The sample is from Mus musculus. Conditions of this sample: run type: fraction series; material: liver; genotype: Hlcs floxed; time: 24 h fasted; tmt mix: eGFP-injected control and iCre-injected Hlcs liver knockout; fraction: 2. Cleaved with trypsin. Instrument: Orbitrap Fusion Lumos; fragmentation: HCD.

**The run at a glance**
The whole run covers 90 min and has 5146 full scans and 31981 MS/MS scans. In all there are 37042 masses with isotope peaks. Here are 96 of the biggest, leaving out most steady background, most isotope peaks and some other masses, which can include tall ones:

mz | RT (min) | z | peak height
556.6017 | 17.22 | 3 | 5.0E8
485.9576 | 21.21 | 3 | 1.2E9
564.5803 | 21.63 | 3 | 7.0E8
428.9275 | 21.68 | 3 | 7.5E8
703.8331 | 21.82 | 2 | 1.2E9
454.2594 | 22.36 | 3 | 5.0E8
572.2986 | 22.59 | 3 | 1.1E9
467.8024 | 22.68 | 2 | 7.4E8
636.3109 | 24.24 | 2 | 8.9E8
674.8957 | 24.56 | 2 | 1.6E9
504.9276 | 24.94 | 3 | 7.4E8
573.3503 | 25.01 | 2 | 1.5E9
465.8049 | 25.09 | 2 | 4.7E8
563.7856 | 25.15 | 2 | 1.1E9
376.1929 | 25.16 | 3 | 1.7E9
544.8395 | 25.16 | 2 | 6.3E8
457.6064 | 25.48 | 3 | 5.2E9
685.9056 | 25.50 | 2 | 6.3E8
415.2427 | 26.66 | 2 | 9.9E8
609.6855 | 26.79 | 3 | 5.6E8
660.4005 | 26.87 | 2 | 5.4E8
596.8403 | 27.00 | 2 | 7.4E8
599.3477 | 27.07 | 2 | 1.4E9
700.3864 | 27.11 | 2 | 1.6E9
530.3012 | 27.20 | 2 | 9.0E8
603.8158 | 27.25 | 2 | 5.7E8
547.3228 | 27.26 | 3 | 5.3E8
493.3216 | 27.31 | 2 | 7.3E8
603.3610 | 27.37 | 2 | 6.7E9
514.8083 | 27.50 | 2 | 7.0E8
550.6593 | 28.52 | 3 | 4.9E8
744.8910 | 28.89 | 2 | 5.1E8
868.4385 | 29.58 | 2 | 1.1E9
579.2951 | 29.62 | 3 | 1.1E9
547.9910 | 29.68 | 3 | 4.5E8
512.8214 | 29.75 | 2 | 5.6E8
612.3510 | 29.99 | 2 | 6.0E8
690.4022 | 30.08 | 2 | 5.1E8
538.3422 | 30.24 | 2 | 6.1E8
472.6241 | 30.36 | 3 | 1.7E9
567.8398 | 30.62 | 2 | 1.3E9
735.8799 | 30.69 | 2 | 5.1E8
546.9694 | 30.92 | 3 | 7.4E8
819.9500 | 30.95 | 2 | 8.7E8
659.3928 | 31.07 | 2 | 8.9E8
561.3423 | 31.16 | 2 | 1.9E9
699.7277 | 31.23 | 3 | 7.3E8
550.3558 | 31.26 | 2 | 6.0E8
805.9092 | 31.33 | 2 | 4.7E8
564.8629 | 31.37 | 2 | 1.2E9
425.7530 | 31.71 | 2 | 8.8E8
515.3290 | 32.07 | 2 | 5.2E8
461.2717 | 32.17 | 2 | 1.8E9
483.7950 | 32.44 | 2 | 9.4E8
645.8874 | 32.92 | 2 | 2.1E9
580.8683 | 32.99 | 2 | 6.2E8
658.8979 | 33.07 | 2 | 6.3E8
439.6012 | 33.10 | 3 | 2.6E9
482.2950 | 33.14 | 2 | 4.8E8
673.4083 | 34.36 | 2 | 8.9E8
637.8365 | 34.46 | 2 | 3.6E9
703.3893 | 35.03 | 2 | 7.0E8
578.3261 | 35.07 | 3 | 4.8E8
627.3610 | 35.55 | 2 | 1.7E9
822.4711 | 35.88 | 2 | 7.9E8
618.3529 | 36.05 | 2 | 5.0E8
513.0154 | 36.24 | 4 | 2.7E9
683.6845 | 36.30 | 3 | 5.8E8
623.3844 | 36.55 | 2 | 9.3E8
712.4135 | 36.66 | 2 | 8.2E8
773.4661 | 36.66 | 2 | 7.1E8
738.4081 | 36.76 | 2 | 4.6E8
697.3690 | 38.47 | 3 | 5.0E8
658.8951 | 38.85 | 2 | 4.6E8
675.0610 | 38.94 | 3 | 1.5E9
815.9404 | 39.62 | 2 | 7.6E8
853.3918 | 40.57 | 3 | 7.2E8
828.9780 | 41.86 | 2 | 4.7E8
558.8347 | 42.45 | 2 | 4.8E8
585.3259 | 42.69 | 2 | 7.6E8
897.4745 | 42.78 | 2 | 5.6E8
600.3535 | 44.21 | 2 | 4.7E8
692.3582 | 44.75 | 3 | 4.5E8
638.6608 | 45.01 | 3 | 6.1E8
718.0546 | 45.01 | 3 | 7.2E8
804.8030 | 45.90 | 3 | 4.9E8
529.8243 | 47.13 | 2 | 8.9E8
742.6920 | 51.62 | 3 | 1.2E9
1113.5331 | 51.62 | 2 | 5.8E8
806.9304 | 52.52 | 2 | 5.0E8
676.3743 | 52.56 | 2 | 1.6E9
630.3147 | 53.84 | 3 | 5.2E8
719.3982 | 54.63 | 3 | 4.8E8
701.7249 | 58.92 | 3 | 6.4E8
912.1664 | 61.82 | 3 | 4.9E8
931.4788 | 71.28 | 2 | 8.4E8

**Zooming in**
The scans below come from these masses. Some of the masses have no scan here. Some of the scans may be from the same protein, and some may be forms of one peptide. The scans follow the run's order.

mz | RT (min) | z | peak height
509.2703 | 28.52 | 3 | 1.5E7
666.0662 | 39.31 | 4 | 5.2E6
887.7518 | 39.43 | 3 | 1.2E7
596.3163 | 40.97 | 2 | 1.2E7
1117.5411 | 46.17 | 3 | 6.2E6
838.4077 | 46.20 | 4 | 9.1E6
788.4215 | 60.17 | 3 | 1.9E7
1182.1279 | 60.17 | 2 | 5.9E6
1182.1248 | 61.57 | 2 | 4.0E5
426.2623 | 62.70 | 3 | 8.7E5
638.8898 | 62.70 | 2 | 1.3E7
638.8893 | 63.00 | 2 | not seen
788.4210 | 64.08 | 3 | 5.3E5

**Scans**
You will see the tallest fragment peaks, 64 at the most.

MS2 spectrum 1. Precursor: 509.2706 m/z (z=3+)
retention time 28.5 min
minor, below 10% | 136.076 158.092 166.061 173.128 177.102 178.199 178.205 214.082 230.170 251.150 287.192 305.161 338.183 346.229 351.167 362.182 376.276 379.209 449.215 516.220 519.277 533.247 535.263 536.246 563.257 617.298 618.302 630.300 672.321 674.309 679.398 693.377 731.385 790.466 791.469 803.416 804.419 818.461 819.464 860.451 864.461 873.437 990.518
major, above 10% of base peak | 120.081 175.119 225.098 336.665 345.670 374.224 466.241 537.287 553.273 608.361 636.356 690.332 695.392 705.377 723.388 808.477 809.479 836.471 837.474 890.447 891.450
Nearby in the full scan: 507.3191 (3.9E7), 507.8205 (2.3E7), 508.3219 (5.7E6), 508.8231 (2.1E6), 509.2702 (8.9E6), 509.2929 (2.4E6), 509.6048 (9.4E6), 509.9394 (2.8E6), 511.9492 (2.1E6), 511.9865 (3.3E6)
Explained peaks:
- 175.119: y1 +R
- 379.209: y3 +GF
- 466.241: y4 +S
- 553.273: y5 +S
- 690.332: y6 +H
- 345.670: y6^2+
- 803.416: y7 +I
- 890.447: y8 +S
- 287.192: b1 +[+229.1629]-G
- 374.224: b2 +S
- 537.287: b3 +Y
- 636.356: b4 +V
- 723.388: b5 +S
- 836.471: b6 +I
- 158.092: y1-17
- 305.161: y2-17
- 362.182: y3-17
- 449.215: y4-17
- 535.263: y5-18
- 536.246: y5-17
- 672.321: y6-18
- 336.665: y6-18^2+
- 519.277: b3-18
- 705.377: b5-18
- 818.461: b6-18
- 346.229: a2
- 608.361: a4
- 695.392: a5
- 808.477: a6
- 225.098: int HS
- 251.150: int IH
- 338.183: int SIH
- 120.081: Imm-F
- 136.076: Imm-Y
- 230.170: cleaved tag
Likeliest peptide: [+229.1629]-GSYVSIHSSGFR
How sure: 0.99
Competing matches: none in contention
Source protein: Spliceosome RNA helicase Ddx39b (Ddx39b, Q9Z1N5) (or a close relative)

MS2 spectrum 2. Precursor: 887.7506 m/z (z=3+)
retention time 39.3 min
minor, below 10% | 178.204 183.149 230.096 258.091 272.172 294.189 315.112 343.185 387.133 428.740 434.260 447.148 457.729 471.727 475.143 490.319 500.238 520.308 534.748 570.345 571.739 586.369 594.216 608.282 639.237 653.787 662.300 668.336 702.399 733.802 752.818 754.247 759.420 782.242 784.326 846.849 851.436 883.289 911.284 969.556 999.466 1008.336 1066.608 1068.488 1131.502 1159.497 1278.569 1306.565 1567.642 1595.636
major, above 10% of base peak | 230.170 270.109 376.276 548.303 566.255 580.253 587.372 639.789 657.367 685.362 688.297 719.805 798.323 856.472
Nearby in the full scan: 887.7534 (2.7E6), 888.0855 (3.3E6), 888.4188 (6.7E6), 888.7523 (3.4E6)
Explained peaks:
- 376.276: y1 +K[+229.1629]
- 490.319: y2 +N
- 587.372: y3 +P
- 294.189: y3^2+
- 702.399: y4 +D
- 759.420: y5 +G
- 856.472: y6 +P
- 428.740: y6^2+
- 969.556: y7 +L
- 1066.608: y8 +P
- 434.260: b2 +[+229.1629]-GF
- 548.303: b3 +N
- 685.362: b4 +H
- 343.185: b4^2+
- 471.727: b6^2+ +PC[+57.0215]
- 999.466: b7 +G
- 500.238: b7^2+
- 1159.497: b8 +C[+57.0215]
- 580.253: b8^2+
- 1306.565: b9 +F
- 653.787: b9^2+
- 733.802: b10^2+ +C[+57.0215]
- 1595.636: b11 +E
- 798.323: b11^2+
- 846.849: b12^2+ +P
- 570.345: y3-17
- 668.336: b4-17
- 571.739: b8-17^2+
- 520.308: a3
- 657.367: a4
- 1131.502: a8
- 1278.569: a9
- 1567.642: a11
- 230.096: int PC[+57.0215]-28
- 258.091: int PC[+57.0215]
- 270.109: int PGD
- 315.112: int PC[+57.0215]G
- 387.133: int C[+57.0215]EP
- 475.143: int PC[+57.0215]GC[+57.0215]
- 782.242: int PC[+57.0215]GC[+57.0215]FC[+57.0215]
- 230.170: cleaved tag
Likeliest peptide: [+229.1629]-GFNHPC[+57.0215]GC[+57.0215]FC[+57.0215]EPLPGDPNK[+229.1629]
How sure: 0.99
Competing matches: none in contention
Source protein: StAR-related lipid transfer protein 5 (Stard5, Q9EPQ7)

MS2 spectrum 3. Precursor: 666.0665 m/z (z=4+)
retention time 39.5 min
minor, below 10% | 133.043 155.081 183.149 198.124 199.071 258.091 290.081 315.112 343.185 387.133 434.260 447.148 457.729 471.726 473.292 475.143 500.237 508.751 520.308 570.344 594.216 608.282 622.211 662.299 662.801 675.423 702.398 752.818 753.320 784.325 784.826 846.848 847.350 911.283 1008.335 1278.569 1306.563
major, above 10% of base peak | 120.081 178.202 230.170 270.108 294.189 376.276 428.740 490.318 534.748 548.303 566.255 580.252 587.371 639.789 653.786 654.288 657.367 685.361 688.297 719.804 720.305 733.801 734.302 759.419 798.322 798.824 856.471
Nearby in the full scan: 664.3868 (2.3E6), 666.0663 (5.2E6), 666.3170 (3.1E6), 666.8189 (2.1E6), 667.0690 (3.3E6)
Same neutral mass as scan 2, in a different charge state and at about the same time. The peaks in common include scan 2's y1, y2, y3, y3^2+, y4, y5, y6 and y6^2+.
Explained peaks:
- 376.276: y1 +K[+229.1629]
- 490.318: y2 +N
- 587.371: y3 +P
- 294.189: y3^2+
- 702.398: y4 +D
- 759.419: y5 +G
- 856.471: y6 +P
- 428.740: y6^2+
- 434.260: b2 +[+229.1629]-GF
- 548.303: b3 +N
- 685.361: b4 +H
- 343.185: b4^2+
- 471.726: b6^2+ +PC[+57.0215]
- 500.237: b7^2+ +G
- 580.252: b8^2+ +C[+57.0215]
- 1306.563: b9 +F
- 653.786: b9^2+
- 733.801: b10^2+ +C[+57.0215]
- 798.322: b11^2+ +E
- 846.848: b12^2+ +P
- 473.292: y2-17
- 570.344: y3-17
- 520.308: a3
- 657.367: a4
- 1278.569: a9
- 155.081: int PG
- 258.091: int PC[+57.0215]
- 270.108: int PGD
- 290.081: int C[+57.0215]E
- 315.112: int PC[+57.0215]G
- 387.133: int C[+57.0215]EP
- 475.143: int PC[+57.0215]GC[+57.0215]
- 622.211: int PC[+57.0215]GC[+57.0215]F
- 120.081: Imm-F
- 133.043: Imm-C(cam)
- 230.170: cleaved tag
- 654.288: b9^2+ M+1
- 734.302: b10^2+ M+1
- 798.824: b11^2+ M+1
- 847.350: b12^2+ M+1
Likeliest peptide: [+229.1629]-GFNHPC[+57.0215]GC[+57.0215]FC[+57.0215]EPLPGDPNK[+229.1629]
How sure: 0.99
Competing matches: none in contention
Source protein: StAR-related lipid transfer protein 5 (Stard5, Q9EPQ7)

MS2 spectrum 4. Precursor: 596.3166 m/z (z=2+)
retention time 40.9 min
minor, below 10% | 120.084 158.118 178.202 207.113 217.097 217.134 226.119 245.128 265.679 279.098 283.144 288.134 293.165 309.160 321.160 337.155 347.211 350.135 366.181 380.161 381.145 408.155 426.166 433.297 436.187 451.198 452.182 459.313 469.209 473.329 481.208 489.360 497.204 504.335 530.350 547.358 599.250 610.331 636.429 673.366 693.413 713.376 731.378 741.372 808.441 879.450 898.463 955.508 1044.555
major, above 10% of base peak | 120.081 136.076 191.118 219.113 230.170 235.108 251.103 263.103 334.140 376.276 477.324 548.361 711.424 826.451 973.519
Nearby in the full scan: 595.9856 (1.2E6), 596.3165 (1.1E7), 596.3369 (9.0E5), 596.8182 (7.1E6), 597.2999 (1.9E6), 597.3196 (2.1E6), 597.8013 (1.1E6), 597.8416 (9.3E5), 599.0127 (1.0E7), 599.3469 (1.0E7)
Explained peaks:
- 376.276: y1 +K[+229.1629]
- 477.324: y2 +T
- 548.361: y3 +A
- 711.424: y4 +Y
- 826.451: y5 +D
- 973.519: y6 +F
- 1044.555: y7 +A
- 219.113: b2 +FA
- 366.181: b3 +F
- 481.208: b4 +D
- 459.313: y2-18
- 530.350: y3-18
- 693.413: y4-18
- 347.211: y4-18^2+
- 808.441: y5-18
- 955.508: y6-18
- 191.118: a2
- 207.113: int YA-28
- 235.108: int YA
- 251.103: int DY-28
- 263.103: int FD
- 279.098: int DY
- 334.140: int AFD
- 350.135: int DYA
- 426.166: int FDY
- 497.204: int AFDY
- 120.081: Imm-F
- 136.076: Imm-Y
- 230.170: cleaved tag
Likeliest peptide: FAFDYATK[+229.1629]
How sure: 0.99
Competing matches: none in contention
Source protein: Isocitrate dehydrogenase [NAD] subunit, mitochondrial (Idh3b, Q91VA7)

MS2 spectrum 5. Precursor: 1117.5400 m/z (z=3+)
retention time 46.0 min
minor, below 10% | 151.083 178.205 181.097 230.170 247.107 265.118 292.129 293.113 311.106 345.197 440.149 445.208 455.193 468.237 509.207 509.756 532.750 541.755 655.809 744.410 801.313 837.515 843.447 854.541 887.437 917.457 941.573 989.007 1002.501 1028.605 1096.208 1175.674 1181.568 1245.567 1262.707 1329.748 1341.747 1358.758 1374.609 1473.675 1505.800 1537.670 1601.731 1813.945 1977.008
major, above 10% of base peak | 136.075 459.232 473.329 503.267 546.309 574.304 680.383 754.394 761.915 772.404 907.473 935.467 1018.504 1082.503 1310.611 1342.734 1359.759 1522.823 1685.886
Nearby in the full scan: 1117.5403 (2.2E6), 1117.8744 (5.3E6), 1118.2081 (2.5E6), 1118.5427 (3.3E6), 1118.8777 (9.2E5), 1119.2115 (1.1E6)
Explained peaks:
- 473.329: y2 +PK[+229.1629]
- 854.541: y5 +PQR
- 941.573: y6 +S
- 1028.605: y7 +S
- 1175.674: y8 +F
- 1262.707: y9 +S
- 1359.759: y10 +P
- 680.383: y10^2+
- 1522.823: y11 +Y
- 761.915: y11^2+
- 1685.886: y12 +Y
- 843.447: y12^2+
- 1813.945: y13 +Q
- 907.473: y13^2+
- 1977.008: y14 +Y
- 989.007: y14^2+
- 345.197: b1 +[+229.1629]-D
- 503.267: b3 +TG
- 574.304: b4 +A
- 772.404: b6 +PT
- 935.467: b7 +Y
- 1082.503: b8 +M[+15.9949]
- 1245.567: b9 +Y
- 1374.609: b10 +E
- 1537.670: b11 +Y
- 837.515: y5-17
- 1341.747: y10-18
- 1342.734: y10-17
- 1505.800: y11-17
- 754.394: b6-18
- 917.457: b7-18
- 1018.504: b8-64
- 1181.568: b9-64
- 1310.611: b10-64
- 1473.675: b11-64
- 1601.731: b12-64
- 546.309: a4
- 744.410: a6
- 1096.208: parent-64^3+
- 247.107: int TY-18
- 265.118: int TY
- 292.129: int YQ
- 293.113: int YE
- 311.106: int YM[+15.9949]
- 440.149: int M[+15.9949]YE
- 455.193: int YQY
- 509.207: int PTYM[+15.9949]
- 801.313: int PTYM[+15.9949]YE
- 136.075: Imm-Y
- 230.170: cleaved tag
Likeliest peptide: [+229.1629]-DTGAPTYM[+15.9949]YEYQYYPSFSSPQRPK[+229.1629]
How sure: 0.99
Competing matches: none in contention
Source protein: Carboxylesterase 1F (Ces1f, Q91WU0)

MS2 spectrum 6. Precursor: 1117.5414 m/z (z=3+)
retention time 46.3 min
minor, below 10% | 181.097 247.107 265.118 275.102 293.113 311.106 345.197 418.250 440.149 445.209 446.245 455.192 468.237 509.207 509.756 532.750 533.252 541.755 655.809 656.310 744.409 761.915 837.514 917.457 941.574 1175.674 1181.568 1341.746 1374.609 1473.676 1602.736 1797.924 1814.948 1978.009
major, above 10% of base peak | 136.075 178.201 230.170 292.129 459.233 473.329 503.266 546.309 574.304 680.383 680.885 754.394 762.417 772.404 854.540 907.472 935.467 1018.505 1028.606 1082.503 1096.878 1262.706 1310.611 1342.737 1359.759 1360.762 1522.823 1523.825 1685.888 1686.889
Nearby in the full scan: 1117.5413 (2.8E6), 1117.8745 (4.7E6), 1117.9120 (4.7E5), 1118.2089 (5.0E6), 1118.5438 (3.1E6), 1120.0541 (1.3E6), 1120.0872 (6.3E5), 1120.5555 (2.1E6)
The same precursor as scan 5 and at about the same time. Shared peaks include that scan's y8, y9, y10, y10^2+, y11, y11^2+, y12 and y13^2+.
Explained peaks:
- 473.329: y2 +PK[+229.1629]
- 854.540: y5 +PQR
- 941.574: y6 +S
- 1028.606: y7 +S
- 1175.674: y8 +F
- 1262.706: y9 +S
- 1359.759: y10 +P
- 680.383: y10^2+
- 1522.823: y11 +Y
- 761.915: y11^2+
- 1685.888: y12 +Y
- 907.472: y13^2+ +Q
- 345.197: b1 +[+229.1629]-D
- 446.245: b2 +T
- 503.266: b3 +G
- 574.304: b4 +A
- 772.404: b6 +PT
- 935.467: b7 +Y
- 1082.503: b8 +M[+15.9949]
- 1374.609: b10 +YE
- 837.514: y5-17
- 1341.746: y10-18
- 1342.737: y10-17
- 754.394: b6-18
- 917.457: b7-18
- 1018.505: b8-64
- 1181.568: b9-64
- 1310.611: b10-64
- 1473.676: b11-64
- 418.250: a2
- 546.309: a4
- 744.409: a6
- 247.107: int TY-18
- 265.118: int TY
- 275.102: int YE-18
- 292.129: int YQ
- 293.113: int YE
- 311.106: int YM[+15.9949]
- 440.149: int M[+15.9949]YE
- 455.192: int YQY
- 509.207: int PTYM[+15.9949]
- 136.075: Imm-Y
- 230.170: cleaved tag
- 680.885: y10^2+ M+1
- 762.417: y11^2+ M+1
- 1360.762: y10 M+1
- 1523.825: y11 M+1
- 1686.889: y12 M+1
Likeliest peptide: [+229.1629]-DTGAPTYM[+15.9949]YEYQYYPSFSSPQRPK[+229.1629]
How sure: 0.99
Competing matches: none in contention
Source protein: Carboxylesterase 1F (Ces1f, Q91WU0)

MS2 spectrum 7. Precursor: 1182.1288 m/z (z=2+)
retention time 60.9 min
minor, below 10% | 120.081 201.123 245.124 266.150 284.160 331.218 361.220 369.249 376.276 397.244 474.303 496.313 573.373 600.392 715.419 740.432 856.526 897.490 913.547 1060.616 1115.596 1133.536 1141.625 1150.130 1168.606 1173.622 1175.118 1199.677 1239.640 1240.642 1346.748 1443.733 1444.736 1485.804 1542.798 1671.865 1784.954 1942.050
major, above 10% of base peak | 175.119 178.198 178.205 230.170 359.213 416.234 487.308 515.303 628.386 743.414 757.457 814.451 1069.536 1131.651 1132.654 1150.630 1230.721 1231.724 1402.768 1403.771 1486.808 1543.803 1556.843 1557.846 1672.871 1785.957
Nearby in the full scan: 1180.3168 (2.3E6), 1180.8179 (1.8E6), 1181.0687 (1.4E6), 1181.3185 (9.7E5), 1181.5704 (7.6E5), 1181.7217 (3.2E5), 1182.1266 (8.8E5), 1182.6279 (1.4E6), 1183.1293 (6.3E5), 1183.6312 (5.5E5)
Explained peaks:
- 175.119: y1 +R
- 361.220: y3 +VS
- 474.303: y4 +I
- 573.373: y5 +V
- 757.457: y7 +PS
- 856.526: y8 +V
- 913.547: y9 +G
- 1060.616: y10 +F
- 1131.651: y11 +A
- 1230.721: y12 +V
- 1402.768: y14 +GD
- 359.213: b1 +[+229.1629]-E
- 416.234: b2 +G
- 515.303: b3 +V
- 628.386: b4 +L
- 743.414: b5 +D
- 814.451: b6 +A
- 1133.536: b9 +M[+15.9949]GD
- 245.124: y2-17
- 740.432: y7-17
- 1485.804: y15-64
- 1556.843: y16-64
- 1671.865: y17-64
- 1784.954: y18-64
- 897.490: b7-64
- 1069.536: b9-64
- 1168.606: b10-64
- 1239.640: b11-64
- 1443.733: b13-64
- 1542.798: b14-64
- 331.218: a1
- 487.308: a3
- 600.392: a4
- 715.419: a5
- 1150.130: parent-64^2+
- 1173.622: parent-17^2+
- 266.150: int VPS-18
- 284.160: int VPS
- 397.244: int PSVI
- 496.313: int PSVIV
- 120.081: Imm-F
- 230.170: cleaved tag
- 1132.654: y11 M+1
- 1231.724: y12 M+1
- 1240.642: b11-64 M+1
- 1403.771: y14 M+1
- 1444.736: b13-64 M+1
- 1543.803: b14-64 M+1
Likeliest peptide: [+229.1629]-EGVLDAM[+15.9949]GDVAFGVPSVIVSR
How sure: 0.99
Competing matches: none in contention
Source protein: Carboxylesterase 1F (Ces1f, Q91WU0)

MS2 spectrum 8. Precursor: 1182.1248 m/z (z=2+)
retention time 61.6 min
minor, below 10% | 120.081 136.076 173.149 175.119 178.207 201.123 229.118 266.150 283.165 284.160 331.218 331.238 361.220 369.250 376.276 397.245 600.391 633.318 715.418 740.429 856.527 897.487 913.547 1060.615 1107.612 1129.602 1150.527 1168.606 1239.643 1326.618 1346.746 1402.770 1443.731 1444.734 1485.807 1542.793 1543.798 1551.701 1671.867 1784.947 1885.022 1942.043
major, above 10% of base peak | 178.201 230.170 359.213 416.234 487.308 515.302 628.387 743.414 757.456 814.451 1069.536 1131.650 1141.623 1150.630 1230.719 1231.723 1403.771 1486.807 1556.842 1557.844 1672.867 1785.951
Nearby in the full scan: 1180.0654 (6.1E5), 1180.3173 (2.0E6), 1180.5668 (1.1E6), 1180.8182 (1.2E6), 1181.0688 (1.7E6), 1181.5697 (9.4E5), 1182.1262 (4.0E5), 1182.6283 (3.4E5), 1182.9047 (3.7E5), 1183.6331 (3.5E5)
The same precursor as scan 7. The peaks in common include that scan's y3, y7, y8, y9, y10, y11, y12 and y14.
Explained peaks:
- 175.119: y1 +R
- 361.220: y3 +VS
- 757.456: y7
- 856.527: y8 +V
- 913.547: y9 +G
- 1060.615: y10 +F
- 1131.650: y11 +A
- 1230.719: y12 +V
- 1402.770: y14 +GD
- 359.213: b1 +[+229.1629]-E
- 416.234: b2 +G
- 515.302: b3 +V
- 628.387: b4 +L
- 743.414: b5 +D
- 814.451: b6 +A
- 740.429: y7-17
- 1485.807: y15-64
- 1556.842: y16-64
- 1671.867: y17-64
- 1784.947: y18-64
- 897.487: b7-64
- 1069.536: b9-64
- 1168.606: b10-64
- 1239.643: b11-64
- 1443.731: b13-64
- 1542.793: b14-64
- 331.218: a1
- 487.308: a3
- 600.391: a4
- 715.418: a5
- 266.150: int VPS-18
- 284.160: int VPS
- 397.245: int PSVI
- 120.081: Imm-F
- 230.170: cleaved tag
- 1231.723: y12 M+1
- 1444.734: b13-64 M+1
- 1486.807: y15-64 M+1
- 1543.798: b14-64 M+1
Likeliest peptide: [+229.1629]-EGVLDAM[+15.9949]GDVAFGVPSVIVSR
How sure: 0.99
Competing matches: none in contention
Source protein: Carboxylesterase 1F (Ces1f, Q91WU0)

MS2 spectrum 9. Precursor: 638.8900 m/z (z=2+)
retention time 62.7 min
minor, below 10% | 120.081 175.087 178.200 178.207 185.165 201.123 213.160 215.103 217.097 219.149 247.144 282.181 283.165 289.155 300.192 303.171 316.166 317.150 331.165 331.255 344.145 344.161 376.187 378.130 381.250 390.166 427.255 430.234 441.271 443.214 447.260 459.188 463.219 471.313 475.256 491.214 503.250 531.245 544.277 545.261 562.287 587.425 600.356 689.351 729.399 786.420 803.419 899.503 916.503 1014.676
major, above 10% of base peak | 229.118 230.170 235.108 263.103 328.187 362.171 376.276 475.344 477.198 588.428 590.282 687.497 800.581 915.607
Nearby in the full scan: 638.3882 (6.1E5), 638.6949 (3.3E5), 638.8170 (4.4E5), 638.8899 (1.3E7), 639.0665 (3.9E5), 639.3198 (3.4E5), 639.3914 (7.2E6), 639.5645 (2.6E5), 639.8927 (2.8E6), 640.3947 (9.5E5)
Explained peaks:
- 376.276: y1 +K[+229.1629]
- 475.344: y2 +V
- 588.428: y3 +L
- 687.497: y4 +V
- 800.581: y5 +L
- 915.607: y6 +D
- 1014.676: y7 +V
- 263.103: b2 +DF
- 362.171: b3 +V
- 477.198: b4 +D
- 590.282: b5 +L
- 689.351: b6 +V
- 344.161: b3-18
- 459.188: b4-18
- 235.108: a2
- 562.287: a5
- 185.165: int LV-28
- 201.123: int DL-28
- 213.160: int LV
- 215.103: int VD
- 219.149: int FV-28
- 229.118: int DL
- 247.144: int FV
- 328.187: int VDL
- 427.255: int VDLV
- 441.271: int DLVL
- 475.256: int FVDL
- 120.081: Imm-F
- 230.170: cleaved tag
Likeliest peptide: DFVDLVLVK[+229.1629]
How sure: 0.99
Competing matches: none in contention
Source protein: StAR-related lipid transfer protein 5 (Stard5, Q9EPQ7)

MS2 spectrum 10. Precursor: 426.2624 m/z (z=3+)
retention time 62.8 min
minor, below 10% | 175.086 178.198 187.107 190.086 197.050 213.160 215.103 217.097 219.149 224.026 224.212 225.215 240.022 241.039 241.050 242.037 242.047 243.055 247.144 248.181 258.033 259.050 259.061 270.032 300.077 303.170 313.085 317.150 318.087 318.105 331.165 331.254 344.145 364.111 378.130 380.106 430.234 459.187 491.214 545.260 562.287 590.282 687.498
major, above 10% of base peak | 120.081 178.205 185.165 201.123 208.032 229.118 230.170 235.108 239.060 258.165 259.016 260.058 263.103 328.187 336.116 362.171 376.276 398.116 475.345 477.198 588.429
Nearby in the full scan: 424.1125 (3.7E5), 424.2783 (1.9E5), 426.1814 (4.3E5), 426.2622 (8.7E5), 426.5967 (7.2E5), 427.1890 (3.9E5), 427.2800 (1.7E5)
The same neutral mass as scan 9, at another charge and at about the same time. Shared peaks include that scan's b2, b3, b4, b5, y1, y2, y3 and y4.
Explained peaks:
- 376.276: y1 +K[+229.1629]
- 475.345: y2 +V
- 588.429: y3 +L
- 687.498: y4 +V
- 263.103: b2 +DF
- 362.171: b3 +V
- 477.198: b4 +D
- 590.282: b5 +L
- 459.187: b4-18
- 235.108: a2
- 562.287: a5
- 185.165: int LV-28
- 187.107: int VD-28
- 201.123: int DL-28
- 213.160: int LV
- 215.103: int VD
- 219.149: int FV-28
- 229.118: int DL
- 247.144: int FV
- 328.187: int VDL
- 120.081: Imm-F
- 230.170: cleaved tag
Likeliest peptide: DFVDLVLVK[+229.1629]
How sure: 0.99
Competing matches: none in contention
Source protein: StAR-related lipid transfer protein 5 (Stard5, Q9EPQ7)

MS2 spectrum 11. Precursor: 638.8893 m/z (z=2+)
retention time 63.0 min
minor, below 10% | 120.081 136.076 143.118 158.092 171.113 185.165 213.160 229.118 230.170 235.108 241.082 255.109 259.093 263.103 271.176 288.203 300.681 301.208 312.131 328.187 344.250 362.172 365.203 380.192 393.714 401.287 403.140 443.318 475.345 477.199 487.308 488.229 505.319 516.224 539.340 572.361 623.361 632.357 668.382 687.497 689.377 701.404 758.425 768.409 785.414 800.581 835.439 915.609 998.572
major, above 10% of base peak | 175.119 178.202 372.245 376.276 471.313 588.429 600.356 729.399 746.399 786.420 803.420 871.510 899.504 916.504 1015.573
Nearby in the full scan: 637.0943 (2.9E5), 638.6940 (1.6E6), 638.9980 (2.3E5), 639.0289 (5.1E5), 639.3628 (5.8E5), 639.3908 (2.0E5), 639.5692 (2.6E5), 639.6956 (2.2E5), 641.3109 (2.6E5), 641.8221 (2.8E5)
The same neutral mass as scan 10, in a different charge state and at about the same time. Recurring here: scan 10's b2, b3, b4, y1, y2, y3 and y4.
Explained peaks:
- 376.276: y1 +K[+229.1629]
- 475.345: y2 +V
- 588.429: y3 +L
- 687.497: y4 +V
- 344.250: y4^2+
- 800.581: y5 +L
- 915.609: y6 +D
- 263.103: b2 +DF
- 362.172: b3 +V
- 477.199: b4 +D
- 235.108: a2
- 120.081: Imm-F
- 230.170: cleaved tag
Likeliest peptide: DFVDLVLVK[+229.1629]
How sure: 0.99
Competing matches: none in contention
Source protein: StAR-related lipid transfer protein 5 (Stard5, Q9EPQ7)

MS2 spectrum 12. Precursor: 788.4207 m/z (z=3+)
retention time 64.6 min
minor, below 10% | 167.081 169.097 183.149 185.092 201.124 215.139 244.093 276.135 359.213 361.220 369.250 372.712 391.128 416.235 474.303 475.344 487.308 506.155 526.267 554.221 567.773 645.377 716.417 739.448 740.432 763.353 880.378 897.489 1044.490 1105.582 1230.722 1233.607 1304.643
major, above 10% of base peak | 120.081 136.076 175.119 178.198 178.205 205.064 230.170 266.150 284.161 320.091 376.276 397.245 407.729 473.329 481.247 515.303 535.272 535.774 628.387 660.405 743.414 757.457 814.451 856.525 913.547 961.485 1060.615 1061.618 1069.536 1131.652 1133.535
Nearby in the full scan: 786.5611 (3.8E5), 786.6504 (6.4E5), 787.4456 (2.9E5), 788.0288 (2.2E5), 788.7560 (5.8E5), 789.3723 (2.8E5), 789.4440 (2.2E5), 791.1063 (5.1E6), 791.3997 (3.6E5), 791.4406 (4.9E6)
Same neutral mass as scan 7, in a different charge state, but 4 min later. Recurring here: that scan's y3, y4, y7, y8, y9, y10, y11 and y12.
Explained peaks:
- 175.119: y1 +R
- 361.220: y3 +VS
- 474.303: y4 +I
- 660.405: y6 +SV
- 757.457: y7 +P
- 856.525: y8 +V
- 913.547: y9 +G
- 1060.615: y10 +F
- 1131.652: y11 +A
- 1230.722: y12 +V
- 359.213: b1 +[+229.1629]-E
- 416.235: b2 +G
- 515.303: b3 +V
- 628.387: b4 +L
- 743.414: b5 +D
- 814.451: b6 +A
- 961.485: b7 +M[+15.9949]
- 1133.535: b9 +GD
- 739.448: y7-18
- 740.432: y7-17
- 897.489: b7-64
- 1069.536: b9-64
- 487.308: a3
- 167.081: int PS-18
- 185.092: int PS
- 205.064: int M[+15.9949]G
- 266.150: int VPS-18
- 276.135: int AFG
- 284.161: int VPS
- 320.091: int M[+15.9949]GD
- 391.128: int DAM[+15.9949]G
- 397.245: int PSVI
- 120.081: Imm-F
- 230.170: cleaved tag
- 1061.618: y10 M+1
Likeliest peptide: [+229.1629]-EGVLDAM[+15.9949]GDVAFGVPSVIVSR
How sure: 0.99
Competing matches: none in contention
Source protein: Carboxylesterase 1F (Ces1f, Q91WU0)

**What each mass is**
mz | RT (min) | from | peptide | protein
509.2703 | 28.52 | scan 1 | [+229.1629]-GSYVSIHSSGFR | Ddx39b (or a close relative)
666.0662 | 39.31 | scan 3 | [+229.1629]-GFNHPC[+57.0215]GC[+57.0215]FC[+57.0215]EPLPGDPNK[+229.1629] | Stard5
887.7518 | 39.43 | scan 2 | [+229.1629]-GFNHPC[+57.0215]GC[+57.0215]FC[+57.0215]EPLPGDPNK[+229.1629] | Stard5
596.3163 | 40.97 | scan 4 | FAFDYATK[+229.1629] | Idh3b
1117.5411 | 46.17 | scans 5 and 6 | [+229.1629]-DTGAPTYM[+15.9949]YEYQYYPSFSSPQRPK[+229.1629] | Ces1f
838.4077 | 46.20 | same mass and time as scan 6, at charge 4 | [+229.1629]-DTGAPTYM[+15.9949]YEYQYYPSFSSPQRPK[+229.1629] | Ces1f
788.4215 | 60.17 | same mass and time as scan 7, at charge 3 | [+229.1629]-EGVLDAM[+15.9949]GDVAFGVPSVIVSR | Ces1f
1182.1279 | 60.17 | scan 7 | [+229.1629]-EGVLDAM[+15.9949]GDVAFGVPSVIVSR | Ces1f
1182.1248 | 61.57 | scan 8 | [+229.1629]-EGVLDAM[+15.9949]GDVAFGVPSVIVSR | Ces1f
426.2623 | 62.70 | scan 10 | DFVDLVLVK[+229.1629] | Stard5
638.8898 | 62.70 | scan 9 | DFVDLVLVK[+229.1629] | Stard5
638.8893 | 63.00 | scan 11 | DFVDLVLVK[+229.1629] | Stard5
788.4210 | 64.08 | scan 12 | [+229.1629]-EGVLDAM[+15.9949]GDVAFGVPSVIVSR | Ces1f

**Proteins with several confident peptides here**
- Scans 2, 3, 9, 10 and 11: 2 peptides of StAR-related lipid transfer protein 5 (Stard5, Q9EPQ7). These scans cover residues 115-123 and 151-169 of its 213 residues.
- Scans 5, 6, 7, 8 and 12: 2 peptides of Carboxylesterase 1F (Ces1f, Q91WU0). These scans cover residues 413-433 and 437-460 of its 561 residues.